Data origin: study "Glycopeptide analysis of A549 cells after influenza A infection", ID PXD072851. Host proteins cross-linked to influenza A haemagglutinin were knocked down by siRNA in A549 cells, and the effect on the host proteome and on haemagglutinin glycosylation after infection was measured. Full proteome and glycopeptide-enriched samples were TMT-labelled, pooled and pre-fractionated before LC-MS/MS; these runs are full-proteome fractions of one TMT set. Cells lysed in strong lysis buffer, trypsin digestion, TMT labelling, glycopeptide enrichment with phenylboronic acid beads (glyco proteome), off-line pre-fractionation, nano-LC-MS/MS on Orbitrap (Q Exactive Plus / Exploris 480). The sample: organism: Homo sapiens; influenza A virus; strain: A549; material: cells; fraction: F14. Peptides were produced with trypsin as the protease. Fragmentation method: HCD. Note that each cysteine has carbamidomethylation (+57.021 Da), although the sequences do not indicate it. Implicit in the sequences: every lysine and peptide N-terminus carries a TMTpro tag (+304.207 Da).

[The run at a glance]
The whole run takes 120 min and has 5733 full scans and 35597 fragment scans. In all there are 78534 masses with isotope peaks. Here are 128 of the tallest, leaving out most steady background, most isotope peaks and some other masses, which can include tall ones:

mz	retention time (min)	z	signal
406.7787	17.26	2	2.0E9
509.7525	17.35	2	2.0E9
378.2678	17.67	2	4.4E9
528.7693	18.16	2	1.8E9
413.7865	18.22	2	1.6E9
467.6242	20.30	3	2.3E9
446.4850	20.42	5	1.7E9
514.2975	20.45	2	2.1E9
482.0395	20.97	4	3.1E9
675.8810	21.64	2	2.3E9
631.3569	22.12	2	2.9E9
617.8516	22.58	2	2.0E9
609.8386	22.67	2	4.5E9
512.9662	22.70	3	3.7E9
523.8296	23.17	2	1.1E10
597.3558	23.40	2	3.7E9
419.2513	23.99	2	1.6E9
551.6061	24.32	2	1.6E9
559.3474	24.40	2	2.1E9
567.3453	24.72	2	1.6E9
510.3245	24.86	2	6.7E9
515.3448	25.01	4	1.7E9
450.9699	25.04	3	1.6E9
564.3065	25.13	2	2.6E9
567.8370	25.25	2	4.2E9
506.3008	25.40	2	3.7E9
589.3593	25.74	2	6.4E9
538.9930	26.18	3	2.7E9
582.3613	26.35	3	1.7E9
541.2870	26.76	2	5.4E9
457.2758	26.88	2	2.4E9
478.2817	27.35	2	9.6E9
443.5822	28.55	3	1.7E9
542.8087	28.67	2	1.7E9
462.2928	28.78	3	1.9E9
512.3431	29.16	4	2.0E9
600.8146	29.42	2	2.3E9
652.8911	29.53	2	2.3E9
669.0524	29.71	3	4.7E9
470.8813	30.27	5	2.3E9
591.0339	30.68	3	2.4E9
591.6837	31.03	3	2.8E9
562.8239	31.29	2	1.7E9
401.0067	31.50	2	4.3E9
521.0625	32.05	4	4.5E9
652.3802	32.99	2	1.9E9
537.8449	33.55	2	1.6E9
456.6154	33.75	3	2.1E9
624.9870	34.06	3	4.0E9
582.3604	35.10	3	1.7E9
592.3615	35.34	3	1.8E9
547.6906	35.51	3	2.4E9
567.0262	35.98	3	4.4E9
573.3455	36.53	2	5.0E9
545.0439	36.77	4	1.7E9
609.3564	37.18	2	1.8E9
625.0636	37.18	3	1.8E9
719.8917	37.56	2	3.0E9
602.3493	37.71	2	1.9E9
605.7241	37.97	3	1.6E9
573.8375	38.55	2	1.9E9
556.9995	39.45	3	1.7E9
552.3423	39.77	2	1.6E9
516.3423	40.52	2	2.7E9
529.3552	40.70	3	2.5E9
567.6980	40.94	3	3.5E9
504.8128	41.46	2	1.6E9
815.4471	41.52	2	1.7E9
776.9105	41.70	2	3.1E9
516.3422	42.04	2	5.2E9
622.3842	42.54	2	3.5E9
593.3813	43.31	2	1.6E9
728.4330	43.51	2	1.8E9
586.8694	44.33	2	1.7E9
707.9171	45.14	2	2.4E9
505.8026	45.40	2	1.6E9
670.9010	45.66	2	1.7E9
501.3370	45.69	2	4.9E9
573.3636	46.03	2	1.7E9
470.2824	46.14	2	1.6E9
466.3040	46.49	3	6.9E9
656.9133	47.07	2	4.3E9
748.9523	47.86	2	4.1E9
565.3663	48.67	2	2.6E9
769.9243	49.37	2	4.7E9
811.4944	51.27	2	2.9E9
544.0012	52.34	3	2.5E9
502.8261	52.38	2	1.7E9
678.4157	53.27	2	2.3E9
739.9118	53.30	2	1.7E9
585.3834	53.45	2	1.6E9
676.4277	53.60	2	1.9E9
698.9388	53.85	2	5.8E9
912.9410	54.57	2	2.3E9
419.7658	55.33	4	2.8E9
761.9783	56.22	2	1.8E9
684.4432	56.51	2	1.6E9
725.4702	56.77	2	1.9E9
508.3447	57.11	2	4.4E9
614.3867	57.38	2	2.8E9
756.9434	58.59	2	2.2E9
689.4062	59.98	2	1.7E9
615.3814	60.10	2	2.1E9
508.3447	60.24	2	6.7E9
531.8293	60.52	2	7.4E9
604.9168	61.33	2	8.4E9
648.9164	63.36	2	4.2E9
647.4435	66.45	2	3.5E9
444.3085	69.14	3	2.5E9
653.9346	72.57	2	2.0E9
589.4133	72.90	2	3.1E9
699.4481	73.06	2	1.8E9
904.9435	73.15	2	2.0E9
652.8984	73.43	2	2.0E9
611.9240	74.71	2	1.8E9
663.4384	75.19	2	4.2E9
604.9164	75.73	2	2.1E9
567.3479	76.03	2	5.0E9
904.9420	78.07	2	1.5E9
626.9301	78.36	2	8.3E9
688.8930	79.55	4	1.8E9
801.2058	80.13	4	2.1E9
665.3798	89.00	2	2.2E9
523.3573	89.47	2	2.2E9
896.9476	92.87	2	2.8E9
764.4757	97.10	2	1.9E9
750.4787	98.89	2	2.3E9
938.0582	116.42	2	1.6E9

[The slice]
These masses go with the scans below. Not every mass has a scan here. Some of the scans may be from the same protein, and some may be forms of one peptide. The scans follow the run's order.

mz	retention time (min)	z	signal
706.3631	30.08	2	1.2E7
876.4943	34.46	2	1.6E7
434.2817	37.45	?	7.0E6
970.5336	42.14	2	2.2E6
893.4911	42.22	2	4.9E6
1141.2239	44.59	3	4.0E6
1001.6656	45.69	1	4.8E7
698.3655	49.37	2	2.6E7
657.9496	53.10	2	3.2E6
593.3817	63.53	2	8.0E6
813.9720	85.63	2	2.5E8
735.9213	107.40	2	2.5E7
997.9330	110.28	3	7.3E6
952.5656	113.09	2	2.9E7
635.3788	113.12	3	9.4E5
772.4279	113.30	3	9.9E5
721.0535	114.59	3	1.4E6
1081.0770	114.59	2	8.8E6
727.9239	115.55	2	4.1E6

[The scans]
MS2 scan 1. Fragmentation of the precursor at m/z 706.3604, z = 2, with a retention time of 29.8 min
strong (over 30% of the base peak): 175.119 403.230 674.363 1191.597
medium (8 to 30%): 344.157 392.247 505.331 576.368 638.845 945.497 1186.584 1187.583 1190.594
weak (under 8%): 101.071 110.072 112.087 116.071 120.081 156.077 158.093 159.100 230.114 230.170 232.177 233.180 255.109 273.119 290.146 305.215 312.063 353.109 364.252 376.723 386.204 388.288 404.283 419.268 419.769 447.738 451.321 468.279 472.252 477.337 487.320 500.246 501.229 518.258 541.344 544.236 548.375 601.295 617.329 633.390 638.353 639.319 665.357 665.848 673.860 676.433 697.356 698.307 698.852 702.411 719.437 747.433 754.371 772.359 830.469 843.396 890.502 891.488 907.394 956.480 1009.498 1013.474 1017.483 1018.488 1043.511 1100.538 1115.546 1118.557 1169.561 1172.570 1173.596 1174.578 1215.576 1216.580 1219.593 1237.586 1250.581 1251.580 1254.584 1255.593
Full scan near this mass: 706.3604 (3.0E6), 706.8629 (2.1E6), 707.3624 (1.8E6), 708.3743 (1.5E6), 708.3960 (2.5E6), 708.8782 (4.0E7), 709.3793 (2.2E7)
Assigned peaks: 674.363 is p-CH4SO++ | 175.119 is y1 | 403.230 is y3 | 392.247 is b1 | 576.368 is b3 | 945.497 is b7-CH4SO | 505.331 is b2 | 719.437 is a5 | 747.433 is b5 | 843.396 is y8-CH4SO | 305.215 is tag ion | 956.480 is y9-CH4SO | 633.390 is b4 | 273.119 is y2-NH3 | 518.258 is y4 | 158.093 is y1-NH3 | 772.359 is y7-CH4SO | 477.337 is a2 | 112.087 is R-NH3 immonium | 1219.593 is b9-H2O | 1009.498 is b7 | 364.252 is a1 | 386.204 is y3-NH3 | 290.146 is y2 | 501.229 is y4-NH3 | 601.295 is y5-CH4SO | 697.356 is p-H2O++ | 830.469 is b6-CH4SO | 548.375 is a3 | 487.320 is b2-H2O | 907.394 is y8 | 500.246 is y4-H2O
Interpretation: SIAGNM[+15.9949]DLDR (confident, 99%)

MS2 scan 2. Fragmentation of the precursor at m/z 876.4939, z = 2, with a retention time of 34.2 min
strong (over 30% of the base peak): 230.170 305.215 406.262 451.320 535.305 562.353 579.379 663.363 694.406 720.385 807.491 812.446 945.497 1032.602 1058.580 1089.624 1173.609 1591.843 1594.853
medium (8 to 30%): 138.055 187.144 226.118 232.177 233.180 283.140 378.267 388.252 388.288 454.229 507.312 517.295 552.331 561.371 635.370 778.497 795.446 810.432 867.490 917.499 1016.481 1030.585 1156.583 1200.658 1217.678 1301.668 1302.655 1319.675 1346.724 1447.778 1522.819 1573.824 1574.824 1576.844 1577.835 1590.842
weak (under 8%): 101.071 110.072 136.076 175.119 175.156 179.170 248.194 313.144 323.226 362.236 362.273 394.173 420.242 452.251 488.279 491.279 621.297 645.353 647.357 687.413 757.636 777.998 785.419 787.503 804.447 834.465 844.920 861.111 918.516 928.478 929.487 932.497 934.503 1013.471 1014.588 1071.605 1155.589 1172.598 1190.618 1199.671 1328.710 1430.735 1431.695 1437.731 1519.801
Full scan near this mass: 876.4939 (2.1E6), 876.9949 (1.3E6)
Assigned peaks: 579.379 is y2 | 663.363 is b3 | 694.406 is y3 | 1173.609 is b8 | 451.320 is y1 | 305.215 is tag ion | 535.305 is b2 | 720.385 is b4 | 945.497 is b6 | 1089.624 is y7 | 406.262 is b1 | 562.353 is y2-NH3 | 1032.602 is y6 | 1058.580 is b7 | 807.491 is y4 | 1301.668 is b9 | 1030.585 is a7 | 867.490 is p-H2O++ | 635.370 is a3 | 917.499 is a6 | 1200.658 is y8-NH3 | 1156.583 is b8-NH3 | 1217.678 is y8 | 1346.724 is y9 | 561.371 is y2-H2O | 507.312 is a2 | 226.118 is int. PQ | 378.267 is a1 | 517.295 is b2-H2O | 454.229 is int. PQID | 283.140 is int. QGP | 918.516 is y5-NH3 | 101.071 is Q immonium | 929.487 is b6-NH3 13C | 1155.589 is b8-H2O | 1014.588 is y6-H2O | 928.478 is b6-NH3 | 1199.671 is y8-H2O | 1071.605 is y7-H2O | 1328.710 is y9-H2O | 645.353 is b3-H2O
Interpretation: TEQGPQIDQK (confident, 99%)

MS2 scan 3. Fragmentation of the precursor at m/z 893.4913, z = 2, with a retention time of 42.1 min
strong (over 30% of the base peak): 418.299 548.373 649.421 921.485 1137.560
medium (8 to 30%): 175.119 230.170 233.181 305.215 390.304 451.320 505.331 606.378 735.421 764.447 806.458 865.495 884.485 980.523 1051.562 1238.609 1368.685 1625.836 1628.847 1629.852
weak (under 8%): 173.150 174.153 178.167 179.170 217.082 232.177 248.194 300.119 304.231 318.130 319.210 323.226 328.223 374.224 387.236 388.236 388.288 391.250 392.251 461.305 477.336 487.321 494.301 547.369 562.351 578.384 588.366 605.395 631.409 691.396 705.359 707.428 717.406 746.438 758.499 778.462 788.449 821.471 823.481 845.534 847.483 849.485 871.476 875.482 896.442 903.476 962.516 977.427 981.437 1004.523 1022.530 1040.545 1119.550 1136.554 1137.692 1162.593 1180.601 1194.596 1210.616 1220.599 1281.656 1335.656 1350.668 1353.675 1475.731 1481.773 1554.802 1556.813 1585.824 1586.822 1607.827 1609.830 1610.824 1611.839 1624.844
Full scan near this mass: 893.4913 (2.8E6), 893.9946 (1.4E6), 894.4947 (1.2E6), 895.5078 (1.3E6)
Assigned peaks: 548.373 is y2 | 649.421 is y3 | 1137.560 is b8 | 418.299 is b1 | 921.485 is b6 | 305.215 is tag ion | 451.320 is y1 | 735.421 is b4 | 865.495 is y5 | 1238.609 is b9 | 390.304 is a1 | 505.331 is b2 | 806.458 is b5 | 1368.685 is y10 | 606.378 is b3 | 764.447 is y4 | 884.485 is p-H2O++ | 1051.562 is y7 | 980.523 is y6 | 1220.599 is b9-H2O | 1022.530 is b7 | 631.409 is y3-H2O | 1119.550 is b8-H2O | 1210.616 is a9 | 1180.601 is y8 | 707.428 is a4 | 588.366 is b3-H2O | 1281.656 is y9 | 847.483 is y5-H2O | 1350.668 is y10-H2O | 578.384 is a3 | 778.462 is a5 | 477.336 is a2 | 717.406 is b4-H2O | 962.516 is y6-H2O | 487.321 is b2-H2O | 788.449 is b5-H2O | 1004.523 is b7-H2O | 217.082 is int. DT | 746.438 is y4-H2O | 1162.593 is y8-H2O | 300.119 is int. STE-H2O | 903.476 is b6-H2O | 318.130 is int. STE | 1335.656 is b10
Interpretation: LSTEADTDTPK (confident, 99%)

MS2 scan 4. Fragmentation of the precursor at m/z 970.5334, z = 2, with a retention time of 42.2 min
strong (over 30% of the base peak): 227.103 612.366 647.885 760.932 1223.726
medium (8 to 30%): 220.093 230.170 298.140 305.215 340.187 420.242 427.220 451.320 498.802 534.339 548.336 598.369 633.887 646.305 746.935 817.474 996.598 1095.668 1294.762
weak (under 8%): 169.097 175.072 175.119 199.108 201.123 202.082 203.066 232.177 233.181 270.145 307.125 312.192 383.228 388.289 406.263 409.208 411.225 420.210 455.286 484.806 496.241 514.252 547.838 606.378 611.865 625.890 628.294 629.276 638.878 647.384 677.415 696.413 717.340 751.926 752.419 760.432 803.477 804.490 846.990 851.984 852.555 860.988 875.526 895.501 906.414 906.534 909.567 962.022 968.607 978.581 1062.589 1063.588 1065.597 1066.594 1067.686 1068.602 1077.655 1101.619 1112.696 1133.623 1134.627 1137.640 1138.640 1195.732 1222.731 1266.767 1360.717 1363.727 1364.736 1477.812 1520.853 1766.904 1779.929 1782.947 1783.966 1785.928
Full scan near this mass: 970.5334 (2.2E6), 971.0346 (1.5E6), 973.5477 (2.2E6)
Assigned peaks: 647.885 is b7++ | 612.366 is b6++ | 760.932 is b9++ | 1223.726 is b6 | 227.103 is int. PE | 1294.762 is b7 | 340.187 is int. PEI | 646.305 is y6 | 817.474 is b10++ | 420.242 is b1 | 1095.668 is b5 | 996.598 is b4 | 220.093 is y2 | 305.215 is tag ion | 298.140 is int. APE | 427.220 is int. PEIS | 1266.767 is a7 | 199.108 is int. PE-CO | 696.413 is b8++ | 1195.732 is a6 | 851.984 is b11-H2O++ | 307.125 is y3 | 962.022 is p-NH3++ | 420.210 is y4 | 909.567 is b3 | 1520.853 is b9 | 860.988 is b11++ | 638.878 is b7-H2O++ | 752.419 is b9-NH3++ | 202.082 is y2-H2O | 968.607 is a4 | 1077.655 is b5-H2O | 717.340 is y7 | 411.225 is int. APEI | 629.276 is y6-NH3 | 628.294 is y6-H2O | 203.066 is y2-NH3 | 514.252 is int. PEISS | 751.926 is b9-H2O++ | 175.072 is int. SS | 201.123 is int. IS | 978.581 is b4-H2O | 169.097 is int. AP | 895.501 is b12-H2O++
Interpretation: DKGSVQAPEISSN (confident, 99%)

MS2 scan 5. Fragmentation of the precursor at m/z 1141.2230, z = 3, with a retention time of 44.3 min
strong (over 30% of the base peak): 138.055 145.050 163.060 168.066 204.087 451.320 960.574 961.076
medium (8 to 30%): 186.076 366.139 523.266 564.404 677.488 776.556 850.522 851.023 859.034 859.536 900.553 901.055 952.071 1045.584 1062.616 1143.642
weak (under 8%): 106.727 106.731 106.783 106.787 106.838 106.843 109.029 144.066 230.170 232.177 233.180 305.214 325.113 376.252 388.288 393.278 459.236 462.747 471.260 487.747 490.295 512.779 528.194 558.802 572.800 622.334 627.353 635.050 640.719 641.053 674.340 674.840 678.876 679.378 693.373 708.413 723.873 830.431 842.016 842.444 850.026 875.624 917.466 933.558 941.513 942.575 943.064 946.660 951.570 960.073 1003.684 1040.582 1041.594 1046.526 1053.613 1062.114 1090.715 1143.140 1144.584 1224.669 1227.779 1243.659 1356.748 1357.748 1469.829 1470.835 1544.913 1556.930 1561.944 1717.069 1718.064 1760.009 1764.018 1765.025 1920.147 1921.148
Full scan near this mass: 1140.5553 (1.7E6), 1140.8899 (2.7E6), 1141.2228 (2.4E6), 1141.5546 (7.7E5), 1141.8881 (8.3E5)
Assigned peaks: 961.076 is Y1++ 13C | 204.087 is ox HexNAc | 960.574 is Y1++ | 138.055 is ox HexNAc fragment | 168.066 is ox HexNAc-2H2O | 451.320 is y1 | 564.404 is y2 | 859.536 is Y0++ 13C | 677.488 is y3 | 1062.616 is Y2++ 13C | 186.076 is ox HexNAc-H2O | 859.034 is Y0++ | 776.556 is y4 | 1143.642 is Y3++ 13C | 366.139 is ox HexHexNAc | 1062.114 is Y2++ | 1921.148 is Y1 13C | 641.053 is Y1+++ 13C | 1003.684 is y7 | 376.252 is b1 | 875.624 is y5 | 1090.715 is y8 | 1143.140 is Y3++ | 144.066 is ox HexNAc fragment | 1920.147 is Y1 | 305.214 is tag ion | 640.719 is Y1+++ | 490.295 is b2 | 627.353 is b3 | 1718.064 is Y0 13C | 1227.779 is y9 | 1041.594 is b8 13C | 1717.069 is Y0 | 946.660 is y6 | 1040.582 is b8 | 462.747 is b7-NH3++ | 941.513 is b7 | 842.444 is b6 | 528.194 is ox Hex2HexNAc | 708.413 is Y2+++ | 471.260 is b7++
Interpretation: AN[+1702.5813]HSGAVVLLK isolated at M+2 (probable, 90%)

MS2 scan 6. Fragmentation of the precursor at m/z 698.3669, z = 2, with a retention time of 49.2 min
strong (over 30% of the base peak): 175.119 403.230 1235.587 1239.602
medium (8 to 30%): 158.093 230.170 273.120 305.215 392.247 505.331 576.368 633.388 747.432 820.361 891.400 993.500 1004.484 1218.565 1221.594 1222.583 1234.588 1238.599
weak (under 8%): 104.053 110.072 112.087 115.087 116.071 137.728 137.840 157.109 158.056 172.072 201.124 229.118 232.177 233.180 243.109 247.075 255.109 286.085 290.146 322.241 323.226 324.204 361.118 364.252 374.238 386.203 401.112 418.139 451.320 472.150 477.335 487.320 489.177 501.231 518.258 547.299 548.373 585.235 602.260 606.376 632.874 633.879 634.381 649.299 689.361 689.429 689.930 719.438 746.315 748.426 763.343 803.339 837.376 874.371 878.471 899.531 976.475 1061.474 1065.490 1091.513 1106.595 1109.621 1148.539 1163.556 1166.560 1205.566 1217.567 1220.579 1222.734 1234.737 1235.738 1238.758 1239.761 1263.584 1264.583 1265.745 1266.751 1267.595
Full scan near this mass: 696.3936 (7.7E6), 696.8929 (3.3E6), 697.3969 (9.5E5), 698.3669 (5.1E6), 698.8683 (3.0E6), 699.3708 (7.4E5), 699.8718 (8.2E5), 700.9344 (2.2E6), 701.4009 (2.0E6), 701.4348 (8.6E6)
Compared with scan 1, the neutral mass is about 15.99 Da lighter. Shared peaks include scan 1's b2, b3, b4, b5, y1, y2, y3 and y4. Moved by the same mass: that scan's b7 to 993.500, y8 to 891.400.
Assigned peaks: 175.119 is y1 | 403.230 is y3 | 392.247 is b1 | 993.500 is b7 | 747.432 is b5 | 576.368 is b3 | 505.331 is b2 | 891.400 is y8 | 158.093 is y1-NH3 | 273.120 is y2-NH3 | 633.388 is b4 | 305.215 is tag ion | 1004.484 is y9 | 820.361 is y7 | 112.087 is R-NH3 immonium | 518.258 is y4 | 746.315 is y6-NH3 | 104.053 is M immonium | 501.231 is y4-NH3 | 386.203 is y3-NH3 | 649.299 is y5 | 364.252 is a1 | 477.335 is a2 | 548.373 is a3 | 290.146 is y2 | 878.471 is b6 | 229.118 is int. DL | 243.109 is int. AGN | 487.320 is b2-H2O | 418.139 is int. GNMD | 763.343 is y6 | 201.124 is int. DL-CO | 361.118 is int. NMD | 157.109 is y1-H2O | 689.361 is p-H2O++ | 719.438 is a5 | 803.339 is y7-NH3 | 976.475 is b7-NH3 | 172.072 is int. GN | 247.075 is int. MD | 874.371 is y8-NH3
Interpretation: SIAGNMDLDR (confident, 99%)

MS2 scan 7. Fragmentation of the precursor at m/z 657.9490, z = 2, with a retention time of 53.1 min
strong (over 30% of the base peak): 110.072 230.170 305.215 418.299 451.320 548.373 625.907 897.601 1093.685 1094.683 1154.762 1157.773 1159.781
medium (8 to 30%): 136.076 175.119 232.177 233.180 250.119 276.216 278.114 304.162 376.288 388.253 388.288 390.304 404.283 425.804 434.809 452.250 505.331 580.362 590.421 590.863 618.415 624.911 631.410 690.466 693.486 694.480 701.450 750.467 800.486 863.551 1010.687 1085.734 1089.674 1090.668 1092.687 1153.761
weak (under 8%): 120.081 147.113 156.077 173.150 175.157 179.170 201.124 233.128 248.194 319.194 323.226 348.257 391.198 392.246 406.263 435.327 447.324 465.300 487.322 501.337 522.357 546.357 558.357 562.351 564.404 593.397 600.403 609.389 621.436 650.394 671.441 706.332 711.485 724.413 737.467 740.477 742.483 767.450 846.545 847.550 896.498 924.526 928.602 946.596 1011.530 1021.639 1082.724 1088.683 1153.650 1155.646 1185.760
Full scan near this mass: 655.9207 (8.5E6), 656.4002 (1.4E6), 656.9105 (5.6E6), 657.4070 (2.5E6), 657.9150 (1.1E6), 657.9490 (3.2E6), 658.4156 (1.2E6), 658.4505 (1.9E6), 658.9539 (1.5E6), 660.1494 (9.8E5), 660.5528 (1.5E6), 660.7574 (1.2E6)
Assigned peaks: nothing assigned
Interpretation: no confident match

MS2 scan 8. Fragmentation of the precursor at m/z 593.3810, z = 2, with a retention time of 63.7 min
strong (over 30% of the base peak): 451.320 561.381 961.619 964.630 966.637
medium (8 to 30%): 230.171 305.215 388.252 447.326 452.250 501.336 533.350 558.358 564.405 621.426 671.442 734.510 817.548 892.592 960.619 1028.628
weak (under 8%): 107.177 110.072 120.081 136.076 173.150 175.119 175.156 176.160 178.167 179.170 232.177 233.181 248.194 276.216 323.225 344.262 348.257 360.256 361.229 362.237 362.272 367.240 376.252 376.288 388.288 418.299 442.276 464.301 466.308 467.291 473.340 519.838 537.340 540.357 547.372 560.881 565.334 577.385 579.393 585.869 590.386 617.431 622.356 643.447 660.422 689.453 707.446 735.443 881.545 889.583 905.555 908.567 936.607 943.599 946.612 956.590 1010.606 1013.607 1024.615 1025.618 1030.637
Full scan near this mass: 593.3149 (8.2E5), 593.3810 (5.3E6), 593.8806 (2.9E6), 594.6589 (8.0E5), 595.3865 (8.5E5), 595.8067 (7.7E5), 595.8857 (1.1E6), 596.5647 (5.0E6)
Assigned peaks: nothing assigned
Interpretation: not identified

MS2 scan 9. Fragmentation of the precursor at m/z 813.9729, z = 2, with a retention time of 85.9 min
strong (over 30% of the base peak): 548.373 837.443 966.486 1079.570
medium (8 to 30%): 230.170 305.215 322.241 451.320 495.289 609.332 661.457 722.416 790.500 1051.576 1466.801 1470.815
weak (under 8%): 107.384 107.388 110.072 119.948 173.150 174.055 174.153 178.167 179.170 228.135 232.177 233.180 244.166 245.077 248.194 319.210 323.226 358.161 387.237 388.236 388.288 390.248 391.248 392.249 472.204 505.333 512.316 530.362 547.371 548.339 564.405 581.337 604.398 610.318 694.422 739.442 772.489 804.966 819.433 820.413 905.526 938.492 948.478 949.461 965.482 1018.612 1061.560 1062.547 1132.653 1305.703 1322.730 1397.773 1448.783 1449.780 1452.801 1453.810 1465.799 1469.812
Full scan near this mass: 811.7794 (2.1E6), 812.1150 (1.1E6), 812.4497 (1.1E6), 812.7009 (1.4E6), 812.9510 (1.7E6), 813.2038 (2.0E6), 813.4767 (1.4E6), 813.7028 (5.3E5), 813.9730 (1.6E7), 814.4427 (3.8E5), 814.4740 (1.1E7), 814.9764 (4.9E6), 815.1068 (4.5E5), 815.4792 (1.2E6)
Assigned peaks: 548.373 is y2 | 966.486 is b6 | 837.443 is b5 | 1079.570 is b7 | 451.320 is y1 | 661.457 is y3 | 305.215 is tag ion | 722.416 is b4 | 790.500 is y4 | 1051.576 is a7 | 938.492 is a6 | 905.526 is y5 | 694.422 is a4 | 772.489 is y4-H2O | 804.966 is p-H2O++ | 1061.560 is b7-H2O | 949.461 is b6-NH3 | 948.478 is b6-H2O | 387.237 is y4-NH3++ | 1062.547 is b7-NH3 | 358.161 is int. DEI | 530.362 is y2-H2O | 819.433 is b5-H2O | 820.413 is b5-NH3 | 245.077 is int. DE
Interpretation: AQFADEIPK (possible, 50%)

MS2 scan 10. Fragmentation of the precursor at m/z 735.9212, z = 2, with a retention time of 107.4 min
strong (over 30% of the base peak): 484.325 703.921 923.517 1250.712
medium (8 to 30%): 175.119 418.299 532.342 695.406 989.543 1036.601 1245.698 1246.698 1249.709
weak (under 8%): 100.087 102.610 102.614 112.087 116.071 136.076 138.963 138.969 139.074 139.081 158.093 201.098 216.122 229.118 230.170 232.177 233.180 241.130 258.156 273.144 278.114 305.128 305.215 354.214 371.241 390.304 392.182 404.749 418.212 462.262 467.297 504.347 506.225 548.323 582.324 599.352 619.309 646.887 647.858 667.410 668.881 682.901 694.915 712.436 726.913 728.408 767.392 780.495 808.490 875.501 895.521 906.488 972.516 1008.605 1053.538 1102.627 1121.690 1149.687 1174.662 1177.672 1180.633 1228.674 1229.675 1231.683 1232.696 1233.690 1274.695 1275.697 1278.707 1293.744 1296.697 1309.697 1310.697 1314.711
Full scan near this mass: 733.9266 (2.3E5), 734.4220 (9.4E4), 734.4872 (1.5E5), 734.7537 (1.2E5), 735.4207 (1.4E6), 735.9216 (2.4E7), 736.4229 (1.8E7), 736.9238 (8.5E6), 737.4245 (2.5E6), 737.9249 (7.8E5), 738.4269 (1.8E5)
Assigned peaks: 703.921 is p-CH4SO++ | 484.325 is y4-CH4SO | 923.517 is b5 | 175.119 is y1 | 695.406 is b3 | 418.299 is b1 | 532.342 is b2 | 1036.601 is b6 | 989.543 is y8-CH4SO | 548.323 is y4 | 1008.605 is a6 | 808.490 is b4 | 390.304 is a1 | 667.410 is a3 | 305.215 is tag ion | 875.501 is y7-CH4SO | 1149.687 is b7 | 371.241 is y3-CH4SO | 258.156 is y2-CH4SO | 1278.707 is b8-H2O | 158.093 is y1-NH3 | 599.352 is y5-CH4SO | 712.436 is y6-CH4SO | 506.225 is int. NYLD | 305.128 is y2-NH3 | 136.076 is Y immonium | 112.087 is R-NH3 immonium | 504.347 is a2 | 418.212 is y3-NH3 | 895.521 is a5 | 1121.690 is a7 | 392.182 is int. YLD | 780.495 is a4 | 906.488 is b5-NH3 | 726.913 is p-H2O++ | 1053.538 is y8
Interpretation: LNYLDILM[+15.9949]R (confident, 99%)

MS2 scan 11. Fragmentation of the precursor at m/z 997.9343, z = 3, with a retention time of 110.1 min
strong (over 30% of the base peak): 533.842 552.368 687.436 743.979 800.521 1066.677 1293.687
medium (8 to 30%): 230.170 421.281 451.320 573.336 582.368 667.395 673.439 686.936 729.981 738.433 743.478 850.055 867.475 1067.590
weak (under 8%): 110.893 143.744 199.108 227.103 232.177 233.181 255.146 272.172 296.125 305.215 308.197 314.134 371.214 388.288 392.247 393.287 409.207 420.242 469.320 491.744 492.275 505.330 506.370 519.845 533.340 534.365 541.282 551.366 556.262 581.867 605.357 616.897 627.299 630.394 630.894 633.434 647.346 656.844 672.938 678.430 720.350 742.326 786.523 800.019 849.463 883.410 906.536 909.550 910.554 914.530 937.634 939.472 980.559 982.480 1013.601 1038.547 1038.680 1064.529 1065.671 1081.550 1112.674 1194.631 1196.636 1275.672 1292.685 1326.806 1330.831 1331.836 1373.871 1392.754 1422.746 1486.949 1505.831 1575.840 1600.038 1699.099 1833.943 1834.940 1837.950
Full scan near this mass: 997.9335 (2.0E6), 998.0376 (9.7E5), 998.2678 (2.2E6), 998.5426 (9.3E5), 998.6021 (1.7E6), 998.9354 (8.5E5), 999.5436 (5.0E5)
Assigned peaks: 743.979 is b8++ | 687.436 is b7++ | 1293.687 is y9 | 800.521 is b9++ | 1066.677 is b4 | 533.842 is b4++ | 552.368 is y2 | 582.368 is b5++ | 738.433 is y4 | 667.395 is y3 | 451.320 is y1 | 867.475 is y5 | 850.055 is b10++ | 421.281 is int. PPII | 1067.590 is y7 | 227.103 is int. EP | 937.634 is b3 | 1392.754 is y10 | 630.894 is b6++ | 305.215 is tag ion | 980.559 is y6 | 469.320 is b3++ | 314.134 is int. PES | 647.346 is y9++ | 534.365 is int. PPIII | 1275.672 is y9-H2O | 1600.038 is b9 | 1699.099 is b10 | 633.434 is int. PPIIIV | 505.330 is b2 | 1486.949 is b8 | 1038.680 is a4 | 308.197 is int. PPI | 392.247 is b1 | 199.108 is int. EP-CO | 556.262 is int. PESLE | 1373.871 is b7 | 1505.831 is y11 | 849.463 is y5-H2O | 1196.636 is y8 | 296.125 is int. PES-H2O | 678.430 is b7-H2O++ | 627.299 is int. PESLEA
Interpretation: SLKEPPIIIVPESLEADTK (confident, 99%)
Looks chimeric with: DGENYVVLLDSTLPR (2+), giving 272.172 is y2 | 573.336 is y5 | 720.350 is b4 | 883.410 is b5 | 914.530 is y8 | 982.480 is b6 | 1013.601 is y9 | 1081.550 is b7 | 1112.674 is y10 | 1194.631 is b8 | 1422.746 is b10 | 1575.840 is y14

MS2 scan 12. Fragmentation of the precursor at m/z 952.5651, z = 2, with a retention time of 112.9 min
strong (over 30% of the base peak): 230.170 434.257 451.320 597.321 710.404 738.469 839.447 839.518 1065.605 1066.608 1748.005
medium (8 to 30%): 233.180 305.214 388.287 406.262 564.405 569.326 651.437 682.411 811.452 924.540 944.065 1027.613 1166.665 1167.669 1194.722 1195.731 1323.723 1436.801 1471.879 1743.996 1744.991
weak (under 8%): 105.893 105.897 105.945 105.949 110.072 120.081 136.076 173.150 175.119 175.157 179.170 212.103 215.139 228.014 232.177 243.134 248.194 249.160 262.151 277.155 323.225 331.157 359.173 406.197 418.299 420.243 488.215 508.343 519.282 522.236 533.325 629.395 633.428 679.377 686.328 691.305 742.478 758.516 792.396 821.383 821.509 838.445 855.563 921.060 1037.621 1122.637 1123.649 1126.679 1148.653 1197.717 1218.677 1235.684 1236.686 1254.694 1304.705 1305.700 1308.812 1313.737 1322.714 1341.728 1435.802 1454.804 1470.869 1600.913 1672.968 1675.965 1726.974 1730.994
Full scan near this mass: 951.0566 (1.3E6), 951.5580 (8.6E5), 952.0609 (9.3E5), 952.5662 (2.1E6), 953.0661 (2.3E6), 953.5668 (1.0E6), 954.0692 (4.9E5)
Assigned peaks: 451.320 is y1 | 839.447 is b4 | 434.257 is b1 | 597.321 is b2 | 839.518 is y5 | 710.404 is b3 | 738.469 is y4 | 305.214 is tag ion | 651.437 is y3 | 564.405 is y2 | 682.411 is a3 | 1167.669 is b7 13C | 406.262 is a1 | 569.326 is a2 | 1195.731 is y8 13C | 1194.722 is y8 | 1166.665 is b7 | 811.452 is a4 | 406.197 is int. YIE | 1322.714 is b9-H2O | 1148.653 is b7-H2O | 136.076 is Y immonium | 1236.686 is b8-H2O 13C | 1235.684 is b8-H2O | 1435.802 is b10-H2O | 1470.869 is y10 | 215.139 is int. IT | 821.509 is y5-H2O | 519.282 is int. YIEI | 243.134 is int. IE | 277.155 is int. YI | 249.160 is int. YI-CO | 633.428 is y3-H2O
Interpretation: EYIEIITSSIK (confident, 99%)

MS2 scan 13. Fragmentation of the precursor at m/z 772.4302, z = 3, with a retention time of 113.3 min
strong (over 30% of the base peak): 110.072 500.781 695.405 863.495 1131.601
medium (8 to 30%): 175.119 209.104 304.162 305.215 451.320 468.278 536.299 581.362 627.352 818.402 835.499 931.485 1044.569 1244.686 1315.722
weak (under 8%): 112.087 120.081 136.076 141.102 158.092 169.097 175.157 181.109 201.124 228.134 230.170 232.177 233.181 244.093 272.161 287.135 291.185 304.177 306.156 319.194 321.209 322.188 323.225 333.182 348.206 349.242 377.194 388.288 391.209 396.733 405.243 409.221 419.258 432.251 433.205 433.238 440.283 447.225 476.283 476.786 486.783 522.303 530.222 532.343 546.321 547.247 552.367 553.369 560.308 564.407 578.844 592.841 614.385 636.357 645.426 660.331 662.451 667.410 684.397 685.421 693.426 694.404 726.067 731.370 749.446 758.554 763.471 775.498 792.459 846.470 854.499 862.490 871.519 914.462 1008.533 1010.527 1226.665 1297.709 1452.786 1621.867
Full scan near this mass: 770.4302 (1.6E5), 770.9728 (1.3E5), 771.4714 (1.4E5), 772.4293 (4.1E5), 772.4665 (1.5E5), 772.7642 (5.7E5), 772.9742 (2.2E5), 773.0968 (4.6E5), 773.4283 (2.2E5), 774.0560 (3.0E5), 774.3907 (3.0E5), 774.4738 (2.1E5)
Assigned peaks: 110.072 is H immonium | 695.405 is b3 | 863.495 is b5 | 1131.601 is y10 | 500.781 is b6++ | 1244.686 is y11 | 536.299 is b7++ | 1315.722 is y12 | 468.278 is b1 | 818.402 is y7 | 931.485 is y8 | 175.119 is y1 | 581.362 is b2 | 209.104 is int. AH | 304.162 is y2 | 1044.569 is y9 | 305.215 is tag ion | 627.352 is b9-H2O++ | 835.499 is a5 | 1452.786 is y13 | 792.459 is b4 | 636.357 is b9++ | 181.109 is int. AH-CO | 592.841 is b8++ | 731.370 is y6 | 228.134 is int. IN | 440.283 is a1 | 660.331 is y5 | 846.470 is b5-NH3 | 322.188 is int. HAI | 530.222 is y4-NH3 | 547.247 is y4 | 553.369 is a2 | 136.076 is Y immonium | 667.410 is a3 | 1226.665 is y11-H2O | 201.124 is int. IS | 158.092 is y1-NH3 | 433.205 is y3 | 306.156 is int. PAH | 141.102 is int. PA-CO | 377.194 is int. PAHA | 272.161 is int. AIS | 112.087 is R-NH3 immonium | 244.093 is int. NE | 409.221 is int. HAIS | 287.135 is y2-NH3 | 914.462 is y8-NH3 | 749.446 is b11++ | 169.097 is int. PA | 1297.709 is y12-H2O
Interpretation: YINPAHAISLLSALNEER (confident, 99%)

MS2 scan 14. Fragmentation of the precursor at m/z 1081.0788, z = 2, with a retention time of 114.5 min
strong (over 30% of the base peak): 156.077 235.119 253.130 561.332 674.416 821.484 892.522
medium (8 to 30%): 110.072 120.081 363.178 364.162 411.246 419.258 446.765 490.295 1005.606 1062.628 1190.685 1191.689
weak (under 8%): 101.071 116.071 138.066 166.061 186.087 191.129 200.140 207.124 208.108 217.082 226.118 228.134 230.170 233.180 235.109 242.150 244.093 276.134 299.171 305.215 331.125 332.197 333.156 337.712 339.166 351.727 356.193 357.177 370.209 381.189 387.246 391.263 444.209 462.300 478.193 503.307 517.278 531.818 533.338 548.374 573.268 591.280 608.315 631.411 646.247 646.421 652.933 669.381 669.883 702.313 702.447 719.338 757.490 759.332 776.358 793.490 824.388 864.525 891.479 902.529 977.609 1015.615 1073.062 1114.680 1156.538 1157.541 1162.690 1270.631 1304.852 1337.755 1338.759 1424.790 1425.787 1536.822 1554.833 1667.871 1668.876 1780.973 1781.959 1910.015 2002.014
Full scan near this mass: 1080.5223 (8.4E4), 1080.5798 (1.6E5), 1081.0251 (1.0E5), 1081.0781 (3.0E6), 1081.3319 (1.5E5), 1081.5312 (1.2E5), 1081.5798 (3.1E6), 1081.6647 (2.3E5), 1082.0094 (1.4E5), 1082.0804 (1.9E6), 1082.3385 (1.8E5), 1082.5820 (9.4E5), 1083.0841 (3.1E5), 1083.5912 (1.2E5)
Assigned peaks: 253.130 is y2 | 235.119 is y2-H2O | 156.077 is y1 | 892.522 is b6 | 674.416 is b4 | 561.332 is b3 | 821.484 is b5 | 1005.606 is b7 | 110.072 is H immonium | 419.258 is b1 | 490.295 is b2 | 364.162 is y3-NH3 | 1191.689 is b9 13C | 1190.685 is b9 | 120.081 is F immonium | 1062.628 is b8 | 363.178 is y3-H2O | 793.490 is a5 | 646.421 is a4 | 101.071 is Q immonium | 1338.759 is b10 13C | 533.338 is a3 | 331.125 is int. SEN | 462.300 is a2 | 186.087 is int. GQ | 305.215 is tag ion | 299.171 is int. LGQ | 1337.755 is b10 | 228.134 is int. NL | 381.189 is y3 | 444.209 is int. SENL | 217.082 is int. SE | 608.315 is y5 | 200.140 is int. NL-CO | 977.609 is a7 | 478.193 is int. FSEN | 235.109 is int. FS | 244.093 is int. EN | 333.156 is int. GQF | 1667.871 is b13 | 138.066 is y1-H2O | 1425.787 is b11 13C | 339.166 is int. ENL-H2O | 391.263 is a1 | 1157.541 is y10 13C | 356.193 is int. NLQ | 864.525 is a6 | 1162.690 is a9 | 370.209 is int. ALGQ | 1156.538 is y10 | 1424.790 is b11 | 242.150 is int. LQ | 276.134 is int. QF | 824.388 is y7 | 226.118 is int. QP | 332.197 is int. ALF | 357.177 is int. ENL
Interpretation: NAALFALGQFSENLQPH (confident, 99%)

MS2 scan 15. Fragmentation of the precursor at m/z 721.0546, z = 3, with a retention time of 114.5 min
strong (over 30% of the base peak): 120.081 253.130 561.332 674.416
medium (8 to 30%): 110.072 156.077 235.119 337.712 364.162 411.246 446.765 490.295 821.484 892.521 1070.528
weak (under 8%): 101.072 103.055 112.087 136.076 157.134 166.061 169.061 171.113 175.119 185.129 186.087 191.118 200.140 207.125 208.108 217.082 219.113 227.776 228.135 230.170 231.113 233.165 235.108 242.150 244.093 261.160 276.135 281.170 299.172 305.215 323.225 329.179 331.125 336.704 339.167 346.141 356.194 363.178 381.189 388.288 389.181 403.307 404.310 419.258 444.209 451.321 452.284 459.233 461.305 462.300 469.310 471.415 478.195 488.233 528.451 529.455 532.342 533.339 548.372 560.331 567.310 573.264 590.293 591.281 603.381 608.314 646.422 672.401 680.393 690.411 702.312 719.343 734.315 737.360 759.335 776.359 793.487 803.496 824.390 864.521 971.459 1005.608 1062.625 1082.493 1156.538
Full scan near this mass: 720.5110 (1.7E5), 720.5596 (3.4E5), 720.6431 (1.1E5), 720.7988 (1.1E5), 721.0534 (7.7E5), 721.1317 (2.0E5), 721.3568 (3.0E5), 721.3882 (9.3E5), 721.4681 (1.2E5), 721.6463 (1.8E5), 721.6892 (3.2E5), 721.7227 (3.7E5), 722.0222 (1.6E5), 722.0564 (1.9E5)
Same neutral mass as scan 14, in a different charge state and at about the same time. Recurring here: that scan's b7, b8, y1, y2, y3, y5, y7 and y10.
Assigned peaks: 674.416 is b4 | 120.081 is F immonium | 561.332 is b3 | 253.130 is y2 | 156.077 is y1 | 892.521 is b6 | 821.484 is b5 | 235.119 is y2-H2O | 490.295 is b2 | 110.072 is H immonium | 364.162 is y3-NH3 | 186.087 is int. GQ | 363.178 is y3-H2O | 419.258 is b1 | 101.072 is Q immonium | 824.390 is y7 | 331.125 is int. SEN | 793.487 is a5 | 646.422 is a4 | 444.209 is int. SENL | 219.113 is int. FA | 971.459 is y8 | 608.314 is y5 | 157.134 is int. AL-CO | 299.172 is int. LGQ | 533.339 is a3 | 305.215 is tag ion | 381.189 is y3 | 1156.538 is y10 | 1005.608 is b7 | 1062.625 is b8 | 185.129 is int. AL | 191.118 is int. FA-CO | 719.343 is y6-H2O | 217.082 is int. SE | 864.521 is a6 | 462.300 is a2 | 171.113 is int. LG | 228.135 is int. NL | 356.194 is int. NLQ | 478.195 is int. FSEN | 242.150 is int. LQ | 737.360 is y6 | 244.093 is int. EN | 261.160 is int. LF | 235.108 is int. FS | 233.165 is int. LF-CO | 276.135 is int. QF | 200.140 is int. NL-CO | 1082.493 is y9-NH3
Interpretation: NAALFALGQFSENLQPH (confident, 99%)

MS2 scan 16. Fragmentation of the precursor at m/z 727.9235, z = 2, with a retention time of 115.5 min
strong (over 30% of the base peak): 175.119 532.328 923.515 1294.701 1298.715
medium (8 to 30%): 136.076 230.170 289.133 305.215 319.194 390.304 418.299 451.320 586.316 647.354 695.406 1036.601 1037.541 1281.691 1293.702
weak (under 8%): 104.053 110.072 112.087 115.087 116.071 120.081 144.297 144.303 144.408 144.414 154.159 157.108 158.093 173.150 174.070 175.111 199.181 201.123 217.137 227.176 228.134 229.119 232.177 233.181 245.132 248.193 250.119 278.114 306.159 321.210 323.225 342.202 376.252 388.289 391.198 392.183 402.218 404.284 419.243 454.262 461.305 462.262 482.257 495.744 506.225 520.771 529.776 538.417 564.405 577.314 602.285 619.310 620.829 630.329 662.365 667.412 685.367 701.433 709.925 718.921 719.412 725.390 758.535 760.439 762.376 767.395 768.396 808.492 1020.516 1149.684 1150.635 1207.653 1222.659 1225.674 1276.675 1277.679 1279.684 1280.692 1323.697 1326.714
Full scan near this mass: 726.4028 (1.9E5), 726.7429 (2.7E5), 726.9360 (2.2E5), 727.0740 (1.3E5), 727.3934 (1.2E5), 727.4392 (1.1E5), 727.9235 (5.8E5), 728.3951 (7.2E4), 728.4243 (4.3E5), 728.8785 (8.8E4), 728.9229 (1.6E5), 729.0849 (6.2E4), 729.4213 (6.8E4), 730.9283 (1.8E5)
Compared with scan 10, the neutral mass is about 16.00 Da lighter. Shared peaks include scan 10's b1, b3, b4, b5, b6, b7 and y1. Shifted by that mass: scan 10's y4 to 532.328, y8 to 1037.541.
Assigned peaks: 532.328 is y4 | 923.515 is b5 | 175.119 is y1 | 418.299 is b1 | 305.215 is tag ion | 695.406 is b3 | 289.133 is y2-NH3 | 1037.541 is y8 | 1036.601 is b6 | 390.304 is a1 | 136.076 is Y immonium | 647.354 is y5 | 506.225 is int. NYLD | 158.093 is y1-NH3 | 419.243 is y3 | 1149.684 is b7 | 630.329 is y5-NH3 | 1020.516 is y8-NH3 | 808.492 is b4 | 306.159 is y2 | 402.218 is y3-NH3 | 227.176 is int. IL | 112.087 is R-NH3 immonium | 760.439 is y6 | 667.412 is a3 | 229.119 is int. LD | 104.053 is M immonium | 278.114 is int. NY | 199.181 is int. IL-CO | 718.921 is p-H2O++ | 342.202 is int. LDI | 391.198 is int. NYL | 250.119 is int. NY-CO | 217.137 is int. LM-CO | 245.132 is int. LM | 157.108 is y1-H2O | 719.412 is p-NH3++ | 392.183 is int. YLD | 201.123 is int. LD-CO
Interpretation: LNYLDILMR (probable, 90%); alternatively LYNLDILMR (unlikely, 10%)

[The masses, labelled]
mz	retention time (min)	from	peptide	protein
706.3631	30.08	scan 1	SIAGNM[+15.9949]DLDR	ITGA6
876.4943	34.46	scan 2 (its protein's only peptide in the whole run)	TEQGPQIDQK	ALDH1A3 (rests on one peptide)
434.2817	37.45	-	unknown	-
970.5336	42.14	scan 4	DKGSVQAPEISSN	SETD2
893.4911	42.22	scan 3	LSTEADTDTPK	SETD2
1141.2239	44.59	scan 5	AN[+1702.5813]HSGAVVLLK isolated at M+2	ITGA6
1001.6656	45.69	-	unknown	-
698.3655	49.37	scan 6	SIAGNMDLDR	ITGA6
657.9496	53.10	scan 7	unknown	-
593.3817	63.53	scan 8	unknown	-
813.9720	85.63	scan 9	AQFADEIPK (only a guess)	-
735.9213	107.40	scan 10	LNYLDILM[+15.9949]R	ITGA6
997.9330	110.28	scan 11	SLKEPPIIIVPESLEADTK	SETD2
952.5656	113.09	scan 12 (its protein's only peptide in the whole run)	EYIEIITSSIK	BRK1 (rests on one peptide)
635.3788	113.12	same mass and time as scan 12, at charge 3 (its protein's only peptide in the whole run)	EYIEIITSSIK	BRK1 (rests on one peptide)
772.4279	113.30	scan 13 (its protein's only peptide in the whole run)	YINPAHAISLLSALNEER	ZBTB21 (rests on one peptide)
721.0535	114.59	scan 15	NAALFALGQFSENLQPH	IPO4
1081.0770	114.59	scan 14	NAALFALGQFSENLQPH	IPO4
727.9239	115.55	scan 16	LNYLDILMR	ITGA6

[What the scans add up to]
- Scans 1, 5, 6, 10 and 16: 3 peptides of Integrin alpha-6 (ITGA6, P23229). These scans cover residues 322-332, 474-483 and 1007-1015 of its 1130 residues.
- Scans 3, 4 and 11: 3 peptides of Histone-lysine N-methyltransferase SETD2 (SETD2, Q9BYW2). These scans cover residues 237-255, 1363-1375 and 1864-1874 of its 2564 residues.